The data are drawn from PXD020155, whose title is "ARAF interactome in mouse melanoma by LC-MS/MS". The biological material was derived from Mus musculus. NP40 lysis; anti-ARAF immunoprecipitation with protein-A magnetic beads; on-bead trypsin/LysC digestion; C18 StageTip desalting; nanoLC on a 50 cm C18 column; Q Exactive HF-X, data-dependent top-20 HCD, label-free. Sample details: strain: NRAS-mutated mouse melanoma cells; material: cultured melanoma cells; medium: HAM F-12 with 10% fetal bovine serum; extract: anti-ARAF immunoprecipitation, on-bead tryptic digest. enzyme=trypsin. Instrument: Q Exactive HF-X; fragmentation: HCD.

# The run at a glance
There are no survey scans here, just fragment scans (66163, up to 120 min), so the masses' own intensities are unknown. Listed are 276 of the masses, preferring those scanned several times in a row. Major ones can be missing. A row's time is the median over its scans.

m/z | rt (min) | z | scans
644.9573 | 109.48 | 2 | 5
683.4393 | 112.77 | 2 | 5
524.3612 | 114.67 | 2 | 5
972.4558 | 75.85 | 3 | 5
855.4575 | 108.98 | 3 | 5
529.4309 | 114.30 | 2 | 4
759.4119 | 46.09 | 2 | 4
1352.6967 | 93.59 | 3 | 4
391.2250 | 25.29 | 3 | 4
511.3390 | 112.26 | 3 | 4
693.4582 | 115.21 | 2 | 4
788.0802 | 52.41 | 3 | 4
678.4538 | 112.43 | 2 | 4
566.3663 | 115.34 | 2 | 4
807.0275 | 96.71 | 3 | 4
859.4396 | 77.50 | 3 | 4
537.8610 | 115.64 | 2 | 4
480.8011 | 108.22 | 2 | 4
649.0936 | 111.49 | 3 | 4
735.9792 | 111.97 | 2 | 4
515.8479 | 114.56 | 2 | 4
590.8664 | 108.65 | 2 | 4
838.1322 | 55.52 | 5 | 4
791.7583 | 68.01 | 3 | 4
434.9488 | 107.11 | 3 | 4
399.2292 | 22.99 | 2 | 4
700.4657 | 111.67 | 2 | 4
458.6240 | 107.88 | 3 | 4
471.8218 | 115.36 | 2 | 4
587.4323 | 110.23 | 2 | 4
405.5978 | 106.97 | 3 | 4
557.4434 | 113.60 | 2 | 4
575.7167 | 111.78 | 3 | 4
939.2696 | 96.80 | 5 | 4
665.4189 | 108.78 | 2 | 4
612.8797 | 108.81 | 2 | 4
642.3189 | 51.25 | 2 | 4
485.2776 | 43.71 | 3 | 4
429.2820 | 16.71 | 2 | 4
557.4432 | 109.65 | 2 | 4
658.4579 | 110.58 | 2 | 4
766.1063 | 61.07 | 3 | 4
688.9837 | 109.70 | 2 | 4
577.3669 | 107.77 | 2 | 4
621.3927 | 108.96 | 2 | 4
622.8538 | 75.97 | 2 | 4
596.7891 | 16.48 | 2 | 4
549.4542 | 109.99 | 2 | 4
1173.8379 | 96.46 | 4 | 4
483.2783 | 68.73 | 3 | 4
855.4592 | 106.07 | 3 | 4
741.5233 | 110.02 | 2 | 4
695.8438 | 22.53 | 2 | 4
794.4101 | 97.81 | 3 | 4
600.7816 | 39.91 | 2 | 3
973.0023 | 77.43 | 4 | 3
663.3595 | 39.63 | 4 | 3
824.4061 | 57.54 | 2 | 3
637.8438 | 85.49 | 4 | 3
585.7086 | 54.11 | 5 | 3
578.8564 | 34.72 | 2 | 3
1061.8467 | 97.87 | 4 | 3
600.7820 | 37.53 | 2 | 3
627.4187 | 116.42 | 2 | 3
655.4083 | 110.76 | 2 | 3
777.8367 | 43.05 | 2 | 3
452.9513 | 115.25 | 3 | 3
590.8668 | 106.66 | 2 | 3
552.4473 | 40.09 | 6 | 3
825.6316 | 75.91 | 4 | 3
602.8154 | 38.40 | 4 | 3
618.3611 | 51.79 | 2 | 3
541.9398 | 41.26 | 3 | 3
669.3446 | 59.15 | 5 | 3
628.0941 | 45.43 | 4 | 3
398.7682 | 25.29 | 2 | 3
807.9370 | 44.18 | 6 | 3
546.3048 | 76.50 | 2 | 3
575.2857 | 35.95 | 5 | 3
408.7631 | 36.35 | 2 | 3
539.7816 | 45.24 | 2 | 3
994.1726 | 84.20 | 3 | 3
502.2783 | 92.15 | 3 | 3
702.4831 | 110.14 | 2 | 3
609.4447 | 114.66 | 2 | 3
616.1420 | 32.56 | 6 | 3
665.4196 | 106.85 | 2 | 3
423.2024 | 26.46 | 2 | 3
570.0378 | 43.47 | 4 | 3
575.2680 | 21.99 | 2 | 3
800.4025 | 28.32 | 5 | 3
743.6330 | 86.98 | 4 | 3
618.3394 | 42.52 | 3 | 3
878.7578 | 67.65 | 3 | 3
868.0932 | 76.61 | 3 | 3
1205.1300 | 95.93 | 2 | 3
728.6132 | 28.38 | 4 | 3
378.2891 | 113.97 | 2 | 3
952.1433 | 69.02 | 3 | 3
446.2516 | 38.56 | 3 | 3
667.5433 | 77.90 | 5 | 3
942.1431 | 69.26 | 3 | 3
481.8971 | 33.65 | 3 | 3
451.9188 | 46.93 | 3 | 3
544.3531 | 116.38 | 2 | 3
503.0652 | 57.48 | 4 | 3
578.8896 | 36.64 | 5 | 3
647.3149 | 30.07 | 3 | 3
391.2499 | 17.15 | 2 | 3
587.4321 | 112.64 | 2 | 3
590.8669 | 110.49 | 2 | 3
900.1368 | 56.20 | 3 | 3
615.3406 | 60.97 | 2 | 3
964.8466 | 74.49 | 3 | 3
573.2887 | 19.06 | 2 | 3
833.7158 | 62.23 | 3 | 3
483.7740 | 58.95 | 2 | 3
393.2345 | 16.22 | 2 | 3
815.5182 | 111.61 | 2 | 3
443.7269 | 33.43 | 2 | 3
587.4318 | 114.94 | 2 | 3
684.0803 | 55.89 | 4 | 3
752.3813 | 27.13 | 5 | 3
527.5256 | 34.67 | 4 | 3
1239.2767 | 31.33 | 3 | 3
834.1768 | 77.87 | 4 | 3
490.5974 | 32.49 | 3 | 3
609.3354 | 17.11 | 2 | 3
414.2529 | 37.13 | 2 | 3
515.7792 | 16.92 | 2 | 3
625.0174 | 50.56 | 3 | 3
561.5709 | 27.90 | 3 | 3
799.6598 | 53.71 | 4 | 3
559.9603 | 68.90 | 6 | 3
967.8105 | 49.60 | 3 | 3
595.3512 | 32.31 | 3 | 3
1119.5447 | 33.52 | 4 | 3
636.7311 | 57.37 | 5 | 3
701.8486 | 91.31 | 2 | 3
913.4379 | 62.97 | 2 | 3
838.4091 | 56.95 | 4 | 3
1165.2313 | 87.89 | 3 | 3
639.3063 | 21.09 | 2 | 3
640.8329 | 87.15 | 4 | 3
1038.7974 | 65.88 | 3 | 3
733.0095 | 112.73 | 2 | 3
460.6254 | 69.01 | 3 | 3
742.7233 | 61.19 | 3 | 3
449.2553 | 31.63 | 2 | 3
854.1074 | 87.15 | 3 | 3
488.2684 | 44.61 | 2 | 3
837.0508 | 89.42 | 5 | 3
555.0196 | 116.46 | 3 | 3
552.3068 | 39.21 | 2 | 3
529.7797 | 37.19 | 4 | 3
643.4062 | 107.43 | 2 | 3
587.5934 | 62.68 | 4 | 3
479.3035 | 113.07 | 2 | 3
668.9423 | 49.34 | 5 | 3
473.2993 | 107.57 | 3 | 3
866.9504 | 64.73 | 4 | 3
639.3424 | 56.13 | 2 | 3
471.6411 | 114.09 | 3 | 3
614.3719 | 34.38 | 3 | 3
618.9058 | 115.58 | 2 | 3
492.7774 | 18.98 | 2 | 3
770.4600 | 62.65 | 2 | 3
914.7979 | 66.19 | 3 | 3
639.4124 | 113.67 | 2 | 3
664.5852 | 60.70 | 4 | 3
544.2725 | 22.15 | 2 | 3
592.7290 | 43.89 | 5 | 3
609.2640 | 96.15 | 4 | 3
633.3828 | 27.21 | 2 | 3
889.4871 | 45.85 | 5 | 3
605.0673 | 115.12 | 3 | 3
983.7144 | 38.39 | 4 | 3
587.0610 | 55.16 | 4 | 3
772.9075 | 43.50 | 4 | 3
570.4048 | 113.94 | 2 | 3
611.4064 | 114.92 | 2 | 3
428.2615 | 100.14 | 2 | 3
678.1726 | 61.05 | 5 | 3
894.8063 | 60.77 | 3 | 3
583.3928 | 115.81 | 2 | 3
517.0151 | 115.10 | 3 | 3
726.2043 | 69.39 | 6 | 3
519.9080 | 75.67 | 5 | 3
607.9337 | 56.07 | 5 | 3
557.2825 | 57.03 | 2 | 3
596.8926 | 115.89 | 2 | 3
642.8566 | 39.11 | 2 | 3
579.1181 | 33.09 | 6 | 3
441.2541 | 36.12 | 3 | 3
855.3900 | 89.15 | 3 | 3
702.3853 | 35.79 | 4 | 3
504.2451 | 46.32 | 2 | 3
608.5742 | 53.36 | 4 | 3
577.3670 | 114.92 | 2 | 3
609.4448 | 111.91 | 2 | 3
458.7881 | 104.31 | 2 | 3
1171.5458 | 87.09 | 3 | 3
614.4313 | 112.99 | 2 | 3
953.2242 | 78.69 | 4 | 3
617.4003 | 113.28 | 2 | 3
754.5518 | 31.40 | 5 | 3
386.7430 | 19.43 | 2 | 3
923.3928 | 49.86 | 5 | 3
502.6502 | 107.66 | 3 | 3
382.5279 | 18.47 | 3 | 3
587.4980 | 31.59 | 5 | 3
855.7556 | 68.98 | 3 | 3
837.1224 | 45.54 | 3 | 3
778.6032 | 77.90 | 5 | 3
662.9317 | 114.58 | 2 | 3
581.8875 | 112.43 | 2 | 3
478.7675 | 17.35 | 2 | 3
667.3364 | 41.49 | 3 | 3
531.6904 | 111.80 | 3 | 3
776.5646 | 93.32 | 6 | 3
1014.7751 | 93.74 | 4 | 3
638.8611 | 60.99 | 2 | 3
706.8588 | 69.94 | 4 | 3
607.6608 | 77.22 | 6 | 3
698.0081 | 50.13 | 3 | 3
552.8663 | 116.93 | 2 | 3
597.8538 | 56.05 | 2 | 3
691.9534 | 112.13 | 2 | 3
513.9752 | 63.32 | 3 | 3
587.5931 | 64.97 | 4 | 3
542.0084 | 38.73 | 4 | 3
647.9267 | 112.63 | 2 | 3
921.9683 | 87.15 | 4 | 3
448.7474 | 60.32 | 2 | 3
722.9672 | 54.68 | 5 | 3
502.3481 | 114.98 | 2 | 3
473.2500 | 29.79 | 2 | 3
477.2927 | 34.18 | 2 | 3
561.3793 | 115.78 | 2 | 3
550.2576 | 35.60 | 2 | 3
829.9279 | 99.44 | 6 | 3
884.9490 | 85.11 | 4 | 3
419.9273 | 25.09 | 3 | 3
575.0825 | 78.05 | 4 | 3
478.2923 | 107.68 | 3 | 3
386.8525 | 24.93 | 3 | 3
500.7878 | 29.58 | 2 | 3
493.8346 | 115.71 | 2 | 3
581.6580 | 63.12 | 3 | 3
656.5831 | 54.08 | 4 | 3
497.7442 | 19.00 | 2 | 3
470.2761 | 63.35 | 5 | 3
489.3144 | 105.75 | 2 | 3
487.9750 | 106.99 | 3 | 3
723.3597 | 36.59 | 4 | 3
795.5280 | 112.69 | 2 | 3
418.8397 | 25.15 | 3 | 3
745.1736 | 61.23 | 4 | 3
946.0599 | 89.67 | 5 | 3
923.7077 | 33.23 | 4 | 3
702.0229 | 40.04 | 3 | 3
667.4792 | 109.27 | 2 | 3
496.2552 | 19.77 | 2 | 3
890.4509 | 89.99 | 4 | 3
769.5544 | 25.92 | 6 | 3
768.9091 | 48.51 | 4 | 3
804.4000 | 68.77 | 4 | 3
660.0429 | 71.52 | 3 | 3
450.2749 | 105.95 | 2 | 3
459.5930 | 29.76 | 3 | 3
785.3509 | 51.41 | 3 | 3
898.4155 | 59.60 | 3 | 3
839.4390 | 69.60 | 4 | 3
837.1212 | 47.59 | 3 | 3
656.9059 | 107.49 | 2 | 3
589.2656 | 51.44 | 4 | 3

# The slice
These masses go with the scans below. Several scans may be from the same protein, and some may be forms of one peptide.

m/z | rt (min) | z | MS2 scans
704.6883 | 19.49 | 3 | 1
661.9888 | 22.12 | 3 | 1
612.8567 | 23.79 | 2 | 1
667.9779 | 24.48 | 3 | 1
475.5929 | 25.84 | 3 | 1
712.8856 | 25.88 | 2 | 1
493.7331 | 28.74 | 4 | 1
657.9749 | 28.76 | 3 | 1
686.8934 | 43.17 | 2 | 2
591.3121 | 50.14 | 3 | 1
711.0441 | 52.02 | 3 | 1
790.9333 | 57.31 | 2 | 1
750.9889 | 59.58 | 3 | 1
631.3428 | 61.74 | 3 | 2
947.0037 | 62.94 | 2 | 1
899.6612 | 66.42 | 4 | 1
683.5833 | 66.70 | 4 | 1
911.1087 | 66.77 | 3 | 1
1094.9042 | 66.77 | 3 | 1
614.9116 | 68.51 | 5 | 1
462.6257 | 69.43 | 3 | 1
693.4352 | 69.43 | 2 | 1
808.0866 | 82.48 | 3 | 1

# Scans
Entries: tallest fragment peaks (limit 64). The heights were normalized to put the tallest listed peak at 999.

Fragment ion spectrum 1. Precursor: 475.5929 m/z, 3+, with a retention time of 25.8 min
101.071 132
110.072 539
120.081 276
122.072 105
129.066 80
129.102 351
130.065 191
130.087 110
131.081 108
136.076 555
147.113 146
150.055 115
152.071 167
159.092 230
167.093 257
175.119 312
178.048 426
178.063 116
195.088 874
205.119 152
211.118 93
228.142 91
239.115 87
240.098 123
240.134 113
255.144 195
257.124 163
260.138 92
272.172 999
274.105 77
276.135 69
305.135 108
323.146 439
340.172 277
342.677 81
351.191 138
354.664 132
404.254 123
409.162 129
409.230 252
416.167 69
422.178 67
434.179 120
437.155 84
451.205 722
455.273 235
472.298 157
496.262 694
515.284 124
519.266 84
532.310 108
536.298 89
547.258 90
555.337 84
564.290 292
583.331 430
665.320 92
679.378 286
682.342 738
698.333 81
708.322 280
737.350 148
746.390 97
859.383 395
Rank 1: ARLNQYFQKEK
Estimated probability: 0.99
From: ATP-dependent RNA helicase A (Dhx9, O70133)
Peaks accounted for: 101.071: immonium Q, 120.081: immonium F, 129.102: y1-H2O, 130.087: y1-NH3, 136.076: immonium Y, 147.113: y1, 211.118: b2-NH3, 404.254: y3, 455.273: b4, 515.284: y4-NH3, 532.310: y4, 555.337: a5, 583.331: b5, 679.378: y5, 746.390: b6

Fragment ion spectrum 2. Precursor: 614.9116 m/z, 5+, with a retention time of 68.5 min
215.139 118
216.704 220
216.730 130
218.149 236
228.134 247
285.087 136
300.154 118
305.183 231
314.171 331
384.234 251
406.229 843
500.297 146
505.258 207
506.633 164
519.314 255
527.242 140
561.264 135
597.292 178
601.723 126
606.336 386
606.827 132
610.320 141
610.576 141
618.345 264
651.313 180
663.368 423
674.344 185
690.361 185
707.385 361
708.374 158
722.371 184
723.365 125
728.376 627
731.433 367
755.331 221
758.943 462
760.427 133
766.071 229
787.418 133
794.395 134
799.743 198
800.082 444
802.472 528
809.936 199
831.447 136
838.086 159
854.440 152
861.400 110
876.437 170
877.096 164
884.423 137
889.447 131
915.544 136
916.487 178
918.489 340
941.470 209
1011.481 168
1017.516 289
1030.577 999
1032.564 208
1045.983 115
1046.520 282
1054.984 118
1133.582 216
Rank 1: unidentified
Some peaks fit a peptide that may have been co-isolated: VVDLALLTEQK, 2+, precursor 614.86. Ions: 314.171: b3, 618.345: y5, 731.433: y6, 802.472: y7, 1030.577: y9

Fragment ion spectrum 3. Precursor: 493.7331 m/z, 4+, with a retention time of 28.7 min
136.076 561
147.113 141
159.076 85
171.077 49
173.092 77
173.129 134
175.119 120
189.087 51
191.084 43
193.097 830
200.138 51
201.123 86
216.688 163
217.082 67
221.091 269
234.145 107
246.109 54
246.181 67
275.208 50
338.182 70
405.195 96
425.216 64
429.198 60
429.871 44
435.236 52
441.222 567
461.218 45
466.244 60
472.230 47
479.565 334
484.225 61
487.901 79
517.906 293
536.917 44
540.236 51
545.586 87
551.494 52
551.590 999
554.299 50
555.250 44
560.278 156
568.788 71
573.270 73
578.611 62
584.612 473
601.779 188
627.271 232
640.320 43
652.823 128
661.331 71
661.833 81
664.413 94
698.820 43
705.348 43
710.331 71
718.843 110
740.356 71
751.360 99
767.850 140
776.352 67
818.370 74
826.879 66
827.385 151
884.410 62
Rank 1: GYVTDDGQGMGRGSRPYR
Estimated probability: 0.99
From: Fragile X messenger ribonucleoprotein 1 (Fmr1, P35922)
Peaks accounted for: 136.076: immonium Y, 173.129: int(VT-CO), 175.119: y1, 189.087: int(TD-CO), 193.097: a2, 201.123: int(VT), 217.082: int(TD), 221.091: b2, 338.182: y2, 435.236: y3, 441.222: y12^3, 466.244: y8-NH3^2, 479.565: y13^3, 517.906: y14^3, 545.586: b16^3, 551.590: y15^3, 560.278: y10-NH3^2, 568.788: y10^2, 584.612: y16^3, 652.823: y12-NH3^2, 661.331: y12^2, 661.833: y12^2 iso1, 710.331: y13-NH3^2, 718.843: y13^2, 767.850: y14-NH3^2, 776.352: y14^2, 818.370: y15-NH3^2, 826.879: y15^2

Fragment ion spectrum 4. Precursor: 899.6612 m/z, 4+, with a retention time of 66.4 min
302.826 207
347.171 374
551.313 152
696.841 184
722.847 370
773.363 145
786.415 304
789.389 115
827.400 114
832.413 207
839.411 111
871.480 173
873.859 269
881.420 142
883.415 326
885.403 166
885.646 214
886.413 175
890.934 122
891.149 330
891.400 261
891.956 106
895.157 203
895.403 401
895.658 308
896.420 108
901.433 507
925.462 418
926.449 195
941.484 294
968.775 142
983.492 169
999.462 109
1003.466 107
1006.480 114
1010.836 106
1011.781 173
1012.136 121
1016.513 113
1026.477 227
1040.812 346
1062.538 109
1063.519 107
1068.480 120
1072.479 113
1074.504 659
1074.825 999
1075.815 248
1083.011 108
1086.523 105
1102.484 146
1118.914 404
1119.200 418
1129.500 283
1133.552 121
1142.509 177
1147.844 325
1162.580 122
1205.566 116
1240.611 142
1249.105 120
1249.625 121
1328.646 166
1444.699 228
Rank 1: GPGYTSESDHRDELSDWSLAPTEEERESFLR
Estimated probability: 0.90
From: a variant or close relative of Fragile X messenger ribonucleoprotein 1 (Fmr1, P35922)
Peaks accounted for: 696.841: y11^2, 832.413: y14^2, 873.859: b16^2, 885.403: y30^4, 885.646: y30^4 iso1, 895.157: precursor-H2O^4, 895.403: precursor-NH3^4, 895.658: precursor-NH3^4 iso1, 901.433: y22^3, 925.462: y15^2, 968.775: y24^3, 1011.781: y25^3, 1026.477: y17^2, 1040.812: y26^3, 1074.504: y27^3, 1083.011: y18^2, 1102.484: b20^2, 1142.509: b21-NH3^2, 1147.844: y29^3

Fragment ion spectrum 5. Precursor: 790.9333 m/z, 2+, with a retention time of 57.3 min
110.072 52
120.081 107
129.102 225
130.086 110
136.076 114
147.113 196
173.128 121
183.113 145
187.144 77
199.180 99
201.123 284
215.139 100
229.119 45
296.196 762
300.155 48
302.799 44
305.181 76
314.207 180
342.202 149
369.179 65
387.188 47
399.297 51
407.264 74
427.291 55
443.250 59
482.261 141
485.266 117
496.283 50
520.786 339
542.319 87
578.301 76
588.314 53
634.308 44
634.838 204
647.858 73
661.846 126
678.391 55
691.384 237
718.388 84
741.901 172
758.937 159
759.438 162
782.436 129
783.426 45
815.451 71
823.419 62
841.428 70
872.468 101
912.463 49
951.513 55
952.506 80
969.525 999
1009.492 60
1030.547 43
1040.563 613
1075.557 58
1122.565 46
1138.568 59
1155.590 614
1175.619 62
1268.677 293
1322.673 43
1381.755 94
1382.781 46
Rank 1: VQRGM(+15.99)VPFVFVGTK
Estimated probability: 0.60
From: a variant or close relative of Fragile X messenger ribonucleoprotein 1 (Fmr1, P35922), if the peptide is right
Peaks accounted for: 120.081: immonium F, 129.102: y1-H2O, 130.086: y1-NH3, 147.113: y1, 305.181: y3, 758.937: precursor-CH4SO^2, 759.438: precursor-CH4SO^2 iso1, 782.436: precursor-NH3^2, 1030.547: b9

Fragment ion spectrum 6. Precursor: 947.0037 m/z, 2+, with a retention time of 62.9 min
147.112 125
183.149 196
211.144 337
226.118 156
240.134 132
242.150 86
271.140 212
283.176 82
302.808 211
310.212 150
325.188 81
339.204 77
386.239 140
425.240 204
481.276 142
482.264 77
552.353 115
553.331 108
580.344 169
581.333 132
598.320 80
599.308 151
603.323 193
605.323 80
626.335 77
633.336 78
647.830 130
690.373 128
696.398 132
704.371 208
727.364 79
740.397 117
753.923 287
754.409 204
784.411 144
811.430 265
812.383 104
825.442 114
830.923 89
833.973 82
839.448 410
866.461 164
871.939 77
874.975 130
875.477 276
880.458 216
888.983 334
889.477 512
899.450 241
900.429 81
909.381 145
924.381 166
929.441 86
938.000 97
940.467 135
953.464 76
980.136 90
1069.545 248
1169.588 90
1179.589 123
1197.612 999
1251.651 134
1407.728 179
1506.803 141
Rank 1: KEKPDSVDGLQPLVN(+0.98)GVP
Estimated probability: 0.90
From: Fragile X messenger ribonucleoprotein 1 (Fmr1, P35922)
Peaks accounted for: 183.149: int(PL-CO), 211.144: int(PL), 226.118: int(QP), 240.134: b2-H2O, 242.150: int(LQ), 310.212: int(PLV), 339.204: int(LQP), 386.239: b3, 425.240: int(PLVN(+0.98)), 482.264: int(PLVN(+0.98)G), 598.320: b5, 599.308: b11^2, 647.830: b12^2, 696.398: y7, 704.371: b13^2, 753.923: b14^2, 784.411: b7, 811.430: b15^2, 830.923: b16-H2O^2, 880.458: b17-H2O^2, 889.477: b17^2, 899.450: b8, 938.000: precursor-H2O^2, 1069.545: b10, 1179.589: b11-H2O, 1197.612: b11, 1407.728: b13, 1506.803: b14

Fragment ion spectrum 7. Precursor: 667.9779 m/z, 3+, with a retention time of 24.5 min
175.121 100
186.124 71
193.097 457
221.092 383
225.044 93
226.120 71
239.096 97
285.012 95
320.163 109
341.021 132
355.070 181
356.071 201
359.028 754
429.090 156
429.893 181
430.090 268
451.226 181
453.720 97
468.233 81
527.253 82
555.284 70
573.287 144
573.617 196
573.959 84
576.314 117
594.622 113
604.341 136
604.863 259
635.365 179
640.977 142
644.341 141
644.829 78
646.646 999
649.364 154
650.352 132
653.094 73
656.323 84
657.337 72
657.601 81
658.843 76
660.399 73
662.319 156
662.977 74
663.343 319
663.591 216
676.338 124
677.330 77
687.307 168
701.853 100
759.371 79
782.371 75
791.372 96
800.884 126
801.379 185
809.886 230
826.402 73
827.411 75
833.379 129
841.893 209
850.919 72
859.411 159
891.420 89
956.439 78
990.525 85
Rank 1: GYVTDDGQGMGR(+14.02)GSRP(+15.99)YR
Estimated probability: 0.15
Not ruled out: GYVTDDGQGM(+15.99)GR(+14.02)GSRPYR (prob. 0.10); GYVTDDGQGM(+15.99)GRGSR(+14.02)PYR (prob. 0.10)
These differ only in where the modification sits.
From: Fragile X messenger ribonucleoprotein 1 (Fmr1, P35922), if the peptide is right
Peaks accounted for under the best match: 175.121: y1, 193.097: a2, 221.092: b2, 226.120: y3^2, 320.163: b3, 451.226: y3, 555.284: y9^2, 594.622: y16^3, 676.338: y12^2, 677.330: y5-NH3, 782.371: y14-H2O^2, 791.372: y14^2, 833.379: y15-NH3^2, 841.893: y15^2, 891.420: y16^2

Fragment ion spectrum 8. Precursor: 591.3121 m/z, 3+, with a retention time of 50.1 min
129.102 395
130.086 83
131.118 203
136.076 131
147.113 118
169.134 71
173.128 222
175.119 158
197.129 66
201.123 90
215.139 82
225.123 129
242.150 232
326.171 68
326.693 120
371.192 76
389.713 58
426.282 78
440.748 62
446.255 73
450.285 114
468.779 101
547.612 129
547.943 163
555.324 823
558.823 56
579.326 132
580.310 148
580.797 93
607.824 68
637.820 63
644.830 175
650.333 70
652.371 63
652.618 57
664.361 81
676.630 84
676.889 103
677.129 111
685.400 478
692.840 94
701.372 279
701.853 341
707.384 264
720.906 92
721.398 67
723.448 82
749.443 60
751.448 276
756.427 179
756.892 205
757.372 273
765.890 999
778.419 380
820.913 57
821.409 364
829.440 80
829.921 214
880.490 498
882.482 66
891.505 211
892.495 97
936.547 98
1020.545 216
Rank 1: LQEIEELEREAERK
Estimated probability: 0.90
From: SRSF protein kinase 2 (Srpk2, O54781)
Peaks accounted for: 129.102: y1-H2O, 130.086: y1-NH3, 147.113: y1, 225.123: b2-NH3, 242.150: b2, 371.192: b3, 580.310: y9^2, 644.830: y10^2, 701.372: y11^2, 756.892: y12-H2O^2, 757.372: y12-NH3^2, 765.890: y12^2, 820.913: y13-H2O^2, 821.409: y13-NH3^2, 829.921: y13^2

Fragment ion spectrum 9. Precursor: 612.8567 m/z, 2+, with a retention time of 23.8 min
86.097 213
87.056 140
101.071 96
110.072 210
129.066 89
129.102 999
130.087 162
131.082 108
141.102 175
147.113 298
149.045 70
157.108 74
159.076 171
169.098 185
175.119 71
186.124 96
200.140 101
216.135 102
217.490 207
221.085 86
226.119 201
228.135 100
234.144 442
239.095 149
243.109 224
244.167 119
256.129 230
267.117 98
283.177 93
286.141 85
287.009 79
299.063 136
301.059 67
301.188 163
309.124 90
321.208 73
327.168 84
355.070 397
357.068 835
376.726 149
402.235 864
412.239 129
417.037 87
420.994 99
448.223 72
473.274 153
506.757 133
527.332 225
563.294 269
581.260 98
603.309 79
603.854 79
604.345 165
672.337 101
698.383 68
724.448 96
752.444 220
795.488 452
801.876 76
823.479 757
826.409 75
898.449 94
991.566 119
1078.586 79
Rank 1: RVIASPQAPASK
Estimated probability: 0.90
From: Coiled-coil domain-containing protein 86 (Ccdc86, Q9JJ89)
Peaks accounted for: 86.097: immonium L/I, 101.071: immonium Q, 129.102: y1-H2O, 130.087: y1-NH3, 147.113: y1, 216.135: y2-H2O, 234.144: y2, 256.129: int(ASP), 327.168: int(APAS), 376.726: b7^2, 402.235: y4, 412.239: b8^2, 473.274: y5, 527.332: b5, 603.854: precursor-H2O^2, 604.345: precursor-NH3^2, 698.383: y7, 724.448: a7, 752.444: b7, 795.488: a8, 823.479: b8, 991.566: b10, 1078.586: b11

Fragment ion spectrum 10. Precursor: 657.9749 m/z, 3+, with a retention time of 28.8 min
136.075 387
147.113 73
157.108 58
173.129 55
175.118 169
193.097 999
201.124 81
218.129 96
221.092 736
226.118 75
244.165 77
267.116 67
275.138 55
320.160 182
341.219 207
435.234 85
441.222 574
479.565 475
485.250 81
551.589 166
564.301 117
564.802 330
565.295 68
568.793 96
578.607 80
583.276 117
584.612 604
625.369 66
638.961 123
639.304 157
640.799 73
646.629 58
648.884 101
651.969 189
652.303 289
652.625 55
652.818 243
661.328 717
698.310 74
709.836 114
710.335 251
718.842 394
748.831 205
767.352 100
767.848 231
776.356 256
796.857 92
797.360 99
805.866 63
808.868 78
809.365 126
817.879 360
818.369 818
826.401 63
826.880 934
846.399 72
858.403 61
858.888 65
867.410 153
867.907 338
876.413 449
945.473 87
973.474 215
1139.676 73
The same neutral mass as scan 3, in a different charge state and at about the same time. Shared peaks include scan 3's y3, y10^2, y12^2, y13^2, y14^2, y15^2, y15^3 and y16^3.
Rank 1: GYVTDDGQGMGRGSRPYR
Estimated probability: 0.99
From: Fragile X messenger ribonucleoprotein 1 (Fmr1, P35922)
Peaks accounted for: 136.075: immonium Y, 157.108: y1-H2O, 173.129: int(VT-CO), 175.118: y1, 193.097: a2, 201.124: int(VT), 221.092: b2, 320.160: b3, 435.234: y3, 551.589: y15^3, 568.793: y10^2, 584.612: y16^3, 638.961: y17^3, 651.969: precursor-H2O^3, 652.303: precursor-NH3^3, 652.818: y12-NH3^2, 661.328: y12^2, 709.836: y13-H2O^2, 710.335: y13-NH3^2, 718.842: y13^2, 767.352: y14-H2O^2, 767.848: y14-NH3^2, 776.356: y14^2, 808.868: b16-H2O^2, 809.365: b16-H2O^2 iso1, 818.369: y15-NH3^2, 826.880: y15^2, 867.410: y16-H2O^2, 867.907: y16-NH3^2, 876.413: y16^2

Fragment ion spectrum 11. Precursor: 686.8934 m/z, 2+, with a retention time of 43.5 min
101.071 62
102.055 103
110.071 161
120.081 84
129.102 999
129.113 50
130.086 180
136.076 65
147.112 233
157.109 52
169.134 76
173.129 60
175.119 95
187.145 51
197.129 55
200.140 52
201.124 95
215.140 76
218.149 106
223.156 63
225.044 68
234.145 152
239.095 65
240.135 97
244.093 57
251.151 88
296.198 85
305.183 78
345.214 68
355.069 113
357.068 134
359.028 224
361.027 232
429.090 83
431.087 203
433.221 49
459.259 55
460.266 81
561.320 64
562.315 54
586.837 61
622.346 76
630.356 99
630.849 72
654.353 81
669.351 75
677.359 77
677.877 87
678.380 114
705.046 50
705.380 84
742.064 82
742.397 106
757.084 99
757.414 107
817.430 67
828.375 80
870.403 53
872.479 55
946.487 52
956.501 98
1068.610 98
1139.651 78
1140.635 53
Rank 1: LSLILRNEEASK
Estimated probability: 0.99
From: Fragile X messenger ribonucleoprotein 1 (Fmr1, P35922)
Peaks accounted for: 102.055: immonium E, 129.102: y1-H2O, 129.113: immonium R, 130.086: y1-NH3, 147.112: y1, 173.129: a2, 201.124: b2, 234.145: y2, 296.198: b3-H2O, 305.183: y3, 561.320: b10-H2O^2, 586.837: y10^2, 630.356: y11^2, 678.380: precursor-NH3^2, 946.487: y8, 1068.610: b9, 1139.651: b10

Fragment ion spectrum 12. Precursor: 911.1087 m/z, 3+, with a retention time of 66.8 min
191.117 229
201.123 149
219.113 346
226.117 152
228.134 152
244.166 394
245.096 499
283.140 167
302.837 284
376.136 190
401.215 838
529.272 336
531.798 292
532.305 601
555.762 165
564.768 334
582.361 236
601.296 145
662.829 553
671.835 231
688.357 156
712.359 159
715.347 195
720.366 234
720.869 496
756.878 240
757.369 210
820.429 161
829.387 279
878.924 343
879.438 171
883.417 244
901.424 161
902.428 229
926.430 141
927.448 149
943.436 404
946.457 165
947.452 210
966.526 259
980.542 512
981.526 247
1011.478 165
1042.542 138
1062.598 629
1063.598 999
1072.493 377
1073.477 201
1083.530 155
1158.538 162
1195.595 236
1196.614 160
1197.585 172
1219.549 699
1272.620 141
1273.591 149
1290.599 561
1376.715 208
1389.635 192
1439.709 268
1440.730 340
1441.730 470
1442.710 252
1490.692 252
Rank 1: AFVKDVHEDSITVAFENNWQPER
Estimated probability: 0.99
From: Fragile X messenger ribonucleoprotein 1 (Fmr1, P35922)
Peaks accounted for: 191.117: a2, 219.113: b2, 401.215: y3, 529.272: y4, 555.762: b10-H2O^2, 564.768: b10^2, 662.829: b12-H2O^2, 671.835: b12^2, 712.359: b13-H2O^2, 715.347: y5, 756.878: b14^2, 829.387: y6, 943.436: y7, 1072.493: y8, 1219.549: y9, 1290.599: y10, 1389.635: y11, 1441.730: b13, 1490.692: y12

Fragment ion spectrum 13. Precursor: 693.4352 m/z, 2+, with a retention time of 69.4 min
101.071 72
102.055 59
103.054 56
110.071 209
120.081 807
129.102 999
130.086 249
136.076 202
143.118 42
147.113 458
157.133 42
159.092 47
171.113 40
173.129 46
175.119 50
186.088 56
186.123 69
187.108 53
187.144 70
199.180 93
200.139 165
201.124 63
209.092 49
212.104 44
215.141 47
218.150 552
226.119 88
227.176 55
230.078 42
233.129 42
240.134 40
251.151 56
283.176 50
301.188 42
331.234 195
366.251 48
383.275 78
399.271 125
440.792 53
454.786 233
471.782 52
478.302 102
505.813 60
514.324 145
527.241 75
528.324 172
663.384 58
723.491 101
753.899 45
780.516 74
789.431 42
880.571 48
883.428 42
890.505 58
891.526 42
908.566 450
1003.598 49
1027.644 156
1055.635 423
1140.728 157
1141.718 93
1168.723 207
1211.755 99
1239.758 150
Rank 1: LLRLGGIGQFLAK
Estimated probability: 0.99
From: ATP-dependent RNA helicase A (Dhx9, O70133)
Peaks accounted for: 101.071: immonium Q, 120.081: immonium F, 129.102: y1-H2O, 130.086: y1-NH3, 143.118: int(LG-CO), 147.113: y1, 171.113: int(LG), 186.088: int(GQ), 199.180: a2, 200.139: y2-H2O, 201.124: y2-NH3, 218.150: y2, 227.176: b2, 331.234: y3, 366.251: b3-NH3, 383.275: b3, 454.786: b9^2, 478.302: y4, 528.324: b10^2, 663.384: y6, 723.491: b7, 780.516: b8, 880.571: a9, 890.505: y9, 908.566: b9, 1003.598: y10, 1027.644: a10, 1055.635: b10, 1140.728: a11, 1168.723: b11, 1211.755: a12, 1239.758: b12

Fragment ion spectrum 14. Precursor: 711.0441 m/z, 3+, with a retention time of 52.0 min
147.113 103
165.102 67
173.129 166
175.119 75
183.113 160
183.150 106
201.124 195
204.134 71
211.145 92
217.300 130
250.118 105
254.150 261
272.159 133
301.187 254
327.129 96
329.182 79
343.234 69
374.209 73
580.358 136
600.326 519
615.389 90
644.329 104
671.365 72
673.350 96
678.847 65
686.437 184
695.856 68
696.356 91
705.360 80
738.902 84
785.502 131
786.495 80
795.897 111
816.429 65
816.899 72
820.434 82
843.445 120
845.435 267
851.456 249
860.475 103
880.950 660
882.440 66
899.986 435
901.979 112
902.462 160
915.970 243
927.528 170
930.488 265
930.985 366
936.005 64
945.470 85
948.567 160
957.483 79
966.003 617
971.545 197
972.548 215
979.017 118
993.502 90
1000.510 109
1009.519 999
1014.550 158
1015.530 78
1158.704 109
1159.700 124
Rank 1: ISAVAVAERVAYERGEEPGK
Estimated probability: 0.99
From: ATP-dependent RNA helicase A (Dhx9, O70133)
Peaks accounted for: 147.113: y1, 173.129: a2, 183.113: b2-H2O, 201.124: b2, 204.134: y2, 254.150: b3-H2O, 272.159: b3, 301.187: y3, 329.182: int(SAVA), 671.365: b13-H2O^2, 673.350: y19^3, 695.856: y12^2, 696.356: y12^2 iso1, 795.897: y14^2, 845.435: y15^2, 851.456: b16^2, 880.950: y16^2, 915.970: b17^2, 930.488: y17^2, 930.985: y17^2 iso1, 957.483: y18-NH3^2, 966.003: y18^2, 1000.510: y19-H2O^2, 1009.519: y19^2

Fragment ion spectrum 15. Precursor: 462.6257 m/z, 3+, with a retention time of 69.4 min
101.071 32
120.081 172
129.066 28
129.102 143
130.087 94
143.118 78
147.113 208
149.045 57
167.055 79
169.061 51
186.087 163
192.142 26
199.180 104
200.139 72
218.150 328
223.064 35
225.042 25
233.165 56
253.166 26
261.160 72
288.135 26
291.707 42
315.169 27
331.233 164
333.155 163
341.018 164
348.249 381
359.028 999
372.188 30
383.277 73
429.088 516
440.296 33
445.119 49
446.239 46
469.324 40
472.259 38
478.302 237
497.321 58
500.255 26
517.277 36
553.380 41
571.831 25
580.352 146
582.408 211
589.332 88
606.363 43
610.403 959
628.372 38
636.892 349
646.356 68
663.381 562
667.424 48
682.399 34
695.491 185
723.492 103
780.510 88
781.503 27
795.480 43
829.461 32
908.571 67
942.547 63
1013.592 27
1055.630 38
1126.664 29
The same neutral mass as scan 13, in a different charge state and at about the same time. Shared peaks include that scan's b8, b9, b10, y1, y2, y3, y4 and y6.
Rank 1: LLRLGGIGQFLAK
Estimated probability: 0.99
From: ATP-dependent RNA helicase A (Dhx9, O70133)
Peaks accounted for: 101.071: immonium Q, 120.081: immonium F, 129.102: y1-H2O, 130.087: y1-NH3, 147.113: y1, 186.087: int(GQ), 192.142: b3^2, 199.180: a2, 200.139: y2-H2O, 218.150: y2, 233.165: int(FL-CO), 261.160: int(FL), 331.233: y3, 333.155: int(GQF), 383.277: b3, 440.296: int(LRLG), 446.239: int(IGQF), 478.302: y4, 553.380: b5, 571.831: y11-NH3^2, 580.352: y11^2, 582.408: a6, 589.332: y5-NH3, 606.363: y5, 610.403: b6, 628.372: y12-NH3^2, 636.892: y12^2, 646.356: y6-NH3, 663.381: y6, 695.491: a7, 723.492: b7, 780.510: b8, 908.571: b9, 1055.630: b10

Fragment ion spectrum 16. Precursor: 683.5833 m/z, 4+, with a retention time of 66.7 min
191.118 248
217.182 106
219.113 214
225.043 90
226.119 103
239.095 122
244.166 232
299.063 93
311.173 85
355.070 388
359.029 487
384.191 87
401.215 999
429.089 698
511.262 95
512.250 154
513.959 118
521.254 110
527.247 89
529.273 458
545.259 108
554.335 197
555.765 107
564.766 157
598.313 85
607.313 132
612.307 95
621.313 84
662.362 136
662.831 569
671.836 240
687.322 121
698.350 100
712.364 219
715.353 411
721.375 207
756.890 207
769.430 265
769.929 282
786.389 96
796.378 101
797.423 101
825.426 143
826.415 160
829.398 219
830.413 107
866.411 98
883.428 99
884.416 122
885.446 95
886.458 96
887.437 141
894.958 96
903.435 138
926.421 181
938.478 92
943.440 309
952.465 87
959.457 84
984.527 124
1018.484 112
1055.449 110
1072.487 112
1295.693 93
Same neutral mass as scan 12, at another charge and at about the same time. Recurring here: scan 12's b12^2, b14^2, y3, y4, y5, y6, y7 and y8.
Rank 1: AFVKDVHEDSITVAFENNWQPER
Estimated probability: 0.99
From: Fragile X messenger ribonucleoprotein 1 (Fmr1, P35922)
Peaks accounted for: 191.118: a2, 219.113: b2, 226.119: int(QP), 384.191: y3-NH3, 401.215: y3, 511.262: y4-H2O, 512.250: y4-NH3, 521.254: b9^2, 529.273: y4, 555.765: b10-H2O^2, 564.766: b10^2, 612.307: b11-H2O^2, 621.313: b11^2, 662.831: b12-H2O^2, 671.836: b12^2, 712.364: b13-H2O^2, 715.353: y5, 721.375: b13^2, 756.890: b14^2, 797.423: b7, 829.398: y6, 887.437: y22^3, 903.435: y15^2, 926.421: y7-NH3, 943.440: y7, 1055.449: y8-NH3, 1072.487: y8

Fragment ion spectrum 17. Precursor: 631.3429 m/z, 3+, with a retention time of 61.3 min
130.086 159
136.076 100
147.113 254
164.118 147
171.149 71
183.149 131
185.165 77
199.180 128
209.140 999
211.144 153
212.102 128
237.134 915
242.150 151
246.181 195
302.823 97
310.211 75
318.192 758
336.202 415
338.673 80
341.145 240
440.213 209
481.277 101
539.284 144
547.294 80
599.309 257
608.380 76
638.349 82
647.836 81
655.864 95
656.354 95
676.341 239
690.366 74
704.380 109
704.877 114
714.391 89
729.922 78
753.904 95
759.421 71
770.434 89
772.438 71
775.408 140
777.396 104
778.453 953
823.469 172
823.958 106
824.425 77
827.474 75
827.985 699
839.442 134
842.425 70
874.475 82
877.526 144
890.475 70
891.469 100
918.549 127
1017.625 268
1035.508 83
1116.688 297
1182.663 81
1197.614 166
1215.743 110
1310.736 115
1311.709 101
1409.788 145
Against scan 6, the neutral mass is about 0.99 Da lighter. Shared peaks include that scan's b11, b11^2, b12^2 and b13^2.
Rank 1: KEKPDSVDGLQPLVNGVP
Estimated probability: 0.90
From: Fragile X messenger ribonucleoprotein 1 (Fmr1, P35922)
Peaks accounted for: 242.150: b4^2, 599.309: b11^2, 647.836: b12^2, 704.380: b13^2, 704.877: b13^2 iso1, 753.904: b14^2, 823.469: y8, 839.442: b16^2, 1197.614: b11

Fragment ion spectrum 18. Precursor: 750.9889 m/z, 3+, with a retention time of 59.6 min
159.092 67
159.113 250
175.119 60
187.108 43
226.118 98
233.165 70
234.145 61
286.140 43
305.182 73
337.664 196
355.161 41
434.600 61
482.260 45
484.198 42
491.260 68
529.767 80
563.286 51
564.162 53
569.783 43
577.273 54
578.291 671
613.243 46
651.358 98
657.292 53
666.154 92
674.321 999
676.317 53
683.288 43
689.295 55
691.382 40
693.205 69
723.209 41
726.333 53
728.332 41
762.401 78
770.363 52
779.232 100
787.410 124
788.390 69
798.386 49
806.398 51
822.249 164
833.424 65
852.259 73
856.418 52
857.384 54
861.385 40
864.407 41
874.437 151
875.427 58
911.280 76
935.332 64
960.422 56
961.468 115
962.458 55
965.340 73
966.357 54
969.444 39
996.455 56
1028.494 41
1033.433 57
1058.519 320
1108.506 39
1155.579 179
Rank 1: SVPQEEEIMPPSSLPSNNSR, carrying an iron(III) ion in place of three protons (+52.911 Da) at an undetermined site
Estimated probability: 0.90
From: Fragile X messenger ribonucleoprotein 1 (Fmr1, P35922)
Peaks accounted for: 159.113: a2, 175.119: y1, 187.108: b2, 226.118: int(PQ), 337.664: y6^2, 482.260: int(PPSSL), 529.767: y10^2, 569.783: y11-NH3^2, 577.273: y5, 578.291: y11^2, 657.292: y6-NH3, 666.154: int(PQE(+52.91)EE), 674.321: y6, 723.209: b6, 787.410: y7, 852.259: b7, 856.418: y8-H2O, 874.437: y8, 961.468: y9, 965.340: b8, 1058.519: y10, 1155.579: y11

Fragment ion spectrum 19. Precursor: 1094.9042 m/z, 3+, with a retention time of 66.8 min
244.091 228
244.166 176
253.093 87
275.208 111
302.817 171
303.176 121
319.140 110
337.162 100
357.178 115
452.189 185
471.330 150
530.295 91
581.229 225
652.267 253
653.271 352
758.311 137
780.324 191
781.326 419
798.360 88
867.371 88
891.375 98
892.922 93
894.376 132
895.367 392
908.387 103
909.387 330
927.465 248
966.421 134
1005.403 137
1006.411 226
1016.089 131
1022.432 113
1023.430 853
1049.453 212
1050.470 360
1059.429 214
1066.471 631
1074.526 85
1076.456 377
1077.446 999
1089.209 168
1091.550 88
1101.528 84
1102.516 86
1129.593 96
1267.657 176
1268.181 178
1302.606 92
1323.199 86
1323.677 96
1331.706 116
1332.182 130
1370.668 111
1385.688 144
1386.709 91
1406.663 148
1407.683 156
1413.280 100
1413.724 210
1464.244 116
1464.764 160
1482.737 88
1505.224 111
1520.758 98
Rank 1: NELTYQMEQDHNLQSVLQERELLPVKK
Estimated probability: 0.90
From: ATP-dependent RNA helicase A (Dhx9, O70133)
Peaks accounted for: 244.091: b2, 275.208: y2, 357.178: b3, 471.330: y4, 1016.089: y17^2, 1089.209: precursor-NH3^3, 1267.657: y21^2, 1323.199: y22-NH3^2, 1331.706: y22^2, 1406.663: b23^2

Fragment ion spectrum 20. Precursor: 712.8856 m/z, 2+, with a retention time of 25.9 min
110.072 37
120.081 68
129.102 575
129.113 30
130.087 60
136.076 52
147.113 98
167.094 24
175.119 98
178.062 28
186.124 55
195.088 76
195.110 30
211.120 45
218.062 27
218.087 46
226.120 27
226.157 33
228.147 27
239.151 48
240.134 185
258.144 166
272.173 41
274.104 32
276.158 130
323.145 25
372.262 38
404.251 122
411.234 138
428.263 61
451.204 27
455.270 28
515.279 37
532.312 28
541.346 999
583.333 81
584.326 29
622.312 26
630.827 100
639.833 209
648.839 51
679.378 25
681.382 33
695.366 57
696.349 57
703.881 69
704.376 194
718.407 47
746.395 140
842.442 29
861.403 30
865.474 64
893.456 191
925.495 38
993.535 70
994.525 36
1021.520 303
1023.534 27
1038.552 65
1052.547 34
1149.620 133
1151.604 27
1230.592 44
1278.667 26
The same neutral mass as scan 1, at another charge and at about the same time. The peaks in common include scan 1's b4, b5, b6, y1, y3, y4 and y5.
Rank 1: ARLNQYFQKEK
Estimated probability: 0.99
From: ATP-dependent RNA helicase A (Dhx9, O70133)
Peaks accounted for: 120.081: immonium F, 129.102: y1-H2O, 129.113: immonium R, 130.087: y1-NH3, 136.076: immonium Y, 147.113: y1, 211.120: b2-NH3, 228.147: b2, 258.144: y2-H2O, 276.158: y2, 404.251: y3, 455.270: b4, 515.279: y4-NH3, 532.312: y4, 583.333: b5, 630.827: b10-H2O^2, 639.833: b10^2, 679.378: y5, 703.881: precursor-H2O^2, 704.376: precursor-NH3^2, 746.395: b6, 842.442: y6, 865.474: a7, 893.456: b7, 1021.520: b8, 1149.620: b9, 1278.667: b10

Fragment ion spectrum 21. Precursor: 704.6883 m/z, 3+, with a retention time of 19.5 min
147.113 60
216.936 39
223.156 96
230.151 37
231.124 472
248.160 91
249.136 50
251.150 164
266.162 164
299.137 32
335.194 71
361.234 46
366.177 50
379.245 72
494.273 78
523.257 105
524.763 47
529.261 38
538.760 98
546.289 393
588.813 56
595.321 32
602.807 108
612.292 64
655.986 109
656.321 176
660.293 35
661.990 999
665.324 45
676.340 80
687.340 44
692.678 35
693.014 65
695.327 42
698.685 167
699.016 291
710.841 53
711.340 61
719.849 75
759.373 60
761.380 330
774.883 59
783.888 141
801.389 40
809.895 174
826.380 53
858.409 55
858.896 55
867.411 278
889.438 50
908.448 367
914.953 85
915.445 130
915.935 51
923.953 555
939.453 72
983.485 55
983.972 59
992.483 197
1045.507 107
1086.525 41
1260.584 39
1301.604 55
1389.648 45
Rank 1: KHLDTKENTHFSQPNSTK
Estimated probability: 0.99
From: Fragile X messenger ribonucleoprotein 1 (Fmr1, P35922)
Peaks accounted for: 147.113: y1, 223.156: int(HL-CO), 230.151: y2-H2O, 248.160: y2, 249.136: b2-NH3, 251.150: int(HL), 266.162: b2, 299.137: int(PNS), 335.194: y3, 361.234: b3-H2O, 366.177: int(HLD), 379.245: b3, 494.273: b4, 523.257: y9^2, 529.261: y5-NH3, 546.289: y5, 595.321: b5, 602.807: b10^2, 661.990: y17^3, 676.340: b11^2, 695.327: y12^2, 698.685: precursor-H2O^3, 699.016: precursor-NH3^3, 711.340: b12-NH3^2, 759.373: y13^2, 761.380: y7, 774.883: b13-H2O^2, 783.888: b13^2, 801.389: y14-NH3^2, 809.895: y14^2, 858.409: y15-H2O^2, 858.896: y15-NH3^2, 867.411: y15^2, 889.438: b15^2, 908.448: y8, 914.953: y16-H2O^2, 915.445: y16-NH3^2, 923.953: y16^2, 983.485: b17^2, 983.972: y17-NH3^2, 992.483: y17^2, 1045.507: y9, 1389.648: y12

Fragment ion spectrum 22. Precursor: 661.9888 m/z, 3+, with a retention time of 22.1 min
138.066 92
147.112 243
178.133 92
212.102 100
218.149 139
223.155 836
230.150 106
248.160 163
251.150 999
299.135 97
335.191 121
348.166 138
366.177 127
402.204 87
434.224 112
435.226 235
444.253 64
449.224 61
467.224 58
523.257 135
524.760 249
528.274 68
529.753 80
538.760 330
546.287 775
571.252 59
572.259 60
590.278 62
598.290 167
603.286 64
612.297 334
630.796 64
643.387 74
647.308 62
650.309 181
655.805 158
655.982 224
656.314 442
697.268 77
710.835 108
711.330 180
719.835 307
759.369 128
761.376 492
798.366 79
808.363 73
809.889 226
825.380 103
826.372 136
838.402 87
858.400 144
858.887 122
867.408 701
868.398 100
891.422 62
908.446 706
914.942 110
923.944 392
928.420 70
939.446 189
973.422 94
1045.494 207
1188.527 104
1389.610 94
Compared with scan 21, the neutral mass is about 128.10 Da lighter. Recurring here: that scan's y7, y8, y9, y9^2, y13^2, y14^2, y15^2 and y16^2. Moved by the same mass, divided by the ion's charge: scan 21's b3 to 251.150 (b2 here), b4 to 366.177 (b3 here), b5 to 467.224 (b4 here), b10^2 to 538.760 (b9^2 here), b11^2 to 612.297 (b10^2 here).
Rank 1: HLDTKENTHFSQPNSTK
Estimated probability: 0.99
From: Fragile X messenger ribonucleoprotein 1 (Fmr1, P35922)
Peaks accounted for: 147.112: y1, 212.102: int(PN), 223.155: a2, 230.150: y2-H2O, 248.160: y2, 251.150: b2, 299.135: int(PNS), 335.191: y3, 348.166: b3-H2O, 366.177: b3, 467.224: b4, 523.257: y9^2, 528.274: y5-H2O, 529.753: b9-H2O^2, 538.760: b9^2, 546.287: y5, 603.286: b10-H2O^2, 612.297: b10^2, 630.796: y11^2, 655.805: b11^2, 655.982: precursor-H2O^3, 656.314: precursor-NH3^3, 710.835: b12-H2O^2, 711.330: b12-NH3^2, 719.835: b12^2, 759.369: y13^2, 761.376: y7, 809.889: y14^2, 825.380: b14^2, 838.402: b7, 858.400: y15-H2O^2, 858.887: y15-NH3^2, 867.408: y15^2, 891.422: y8-NH3, 908.446: y8, 914.942: y16-H2O^2, 923.944: y16^2, 939.446: b8, 1045.494: y9

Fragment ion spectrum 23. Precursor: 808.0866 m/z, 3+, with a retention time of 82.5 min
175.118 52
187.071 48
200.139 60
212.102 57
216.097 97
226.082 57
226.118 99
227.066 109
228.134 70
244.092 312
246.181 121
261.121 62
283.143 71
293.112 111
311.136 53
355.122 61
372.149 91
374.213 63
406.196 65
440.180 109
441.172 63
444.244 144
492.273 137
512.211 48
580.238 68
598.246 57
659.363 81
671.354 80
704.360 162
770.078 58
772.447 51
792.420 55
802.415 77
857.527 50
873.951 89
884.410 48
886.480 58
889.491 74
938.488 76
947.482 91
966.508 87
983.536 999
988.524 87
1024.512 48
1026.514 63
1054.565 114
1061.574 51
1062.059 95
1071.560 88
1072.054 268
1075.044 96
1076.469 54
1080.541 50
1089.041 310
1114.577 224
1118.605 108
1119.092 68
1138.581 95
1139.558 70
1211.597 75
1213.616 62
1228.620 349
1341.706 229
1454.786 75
Rank 1: DAQSNAARDFVNYLVRINEVK
Estimated probability: 0.90
From: ATP-dependent RNA helicase A (Dhx9, O70133)
Peaks accounted for: 187.071: b2, 246.181: y2, 802.415: precursor-NH3^3, 857.527: y7, 1024.512: b18^2, 1054.565: y18^2, 1076.469: b10, 1080.541: b19-NH3^2, 1089.041: b19^2, 1118.605: y19^2, 1138.581: b20^2

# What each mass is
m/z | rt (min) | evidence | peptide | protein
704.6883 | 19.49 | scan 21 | KHLDTKENTHFSQPNSTK | Fmr1
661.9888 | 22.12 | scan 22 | HLDTKENTHFSQPNSTK | Fmr1
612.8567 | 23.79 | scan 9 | RVIASPQAPASK | Ccdc86
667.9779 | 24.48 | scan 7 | GYVTDDGQGMGR(+14.02)GSRP(+15.99)YR (only a guess) | Fmr1, if the peptide is right
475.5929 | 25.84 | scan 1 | ARLNQYFQKEK | Dhx9
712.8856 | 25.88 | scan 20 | ARLNQYFQKEK | Dhx9
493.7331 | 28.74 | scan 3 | GYVTDDGQGMGRGSRPYR | Fmr1
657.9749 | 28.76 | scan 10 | GYVTDDGQGMGRGSRPYR | Fmr1
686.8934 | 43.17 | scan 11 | LSLILRNEEASK | Fmr1
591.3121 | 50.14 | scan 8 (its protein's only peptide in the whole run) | LQEIEELEREAERK | Srpk2 (rests on one peptide)
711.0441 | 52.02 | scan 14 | ISAVAVAERVAYERGEEPGK | Dhx9
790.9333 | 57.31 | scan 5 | VQRGM(+15.99)VPFVFVGTK (uncertain) | a variant or close relative of Fmr1, if the peptide is right
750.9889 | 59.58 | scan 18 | SVPQEEEIMPPSSLPSNNSR + an iron(III) ion in place of three protons (+52.911 Da) (site open) | Fmr1
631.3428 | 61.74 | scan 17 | KEKPDSVDGLQPLVNGVP | Fmr1
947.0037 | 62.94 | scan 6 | KEKPDSVDGLQPLVN(+0.98)GVP | Fmr1
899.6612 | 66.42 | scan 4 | GPGYTSESDHRDELSDWSLAPTEEERESFLR | a variant or close relative of Fmr1
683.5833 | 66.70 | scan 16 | AFVKDVHEDSITVAFENNWQPER | Fmr1
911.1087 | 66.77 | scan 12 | AFVKDVHEDSITVAFENNWQPER | Fmr1
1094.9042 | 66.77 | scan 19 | NELTYQMEQDHNLQSVLQERELLPVKK | Dhx9
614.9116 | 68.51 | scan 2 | unlabelled | -
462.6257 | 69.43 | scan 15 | LLRLGGIGQFLAK | Dhx9
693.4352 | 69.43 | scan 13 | LLRLGGIGQFLAK | Dhx9
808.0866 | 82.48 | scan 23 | DAQSNAARDFVNYLVRINEVK | Dhx9

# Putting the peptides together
- Scans 1, 13, 14, 15, 19, 20 and 23: 5 peptides of ATP-dependent RNA helicase A (Dhx9, O70133). These scans cover residues 56-76, 185-195, 368-394, 450-469 and 809-821 of its 1380 residues.
- Scans 3, 4, 6, 10, 11, 12, 16, 17, 18, 21 and 22: 8 peptides of Fragile X messenger ribonucleoprotein 1 (Fmr1, P35922) or of its close relatives. Scans 5 and 7 may belong here too.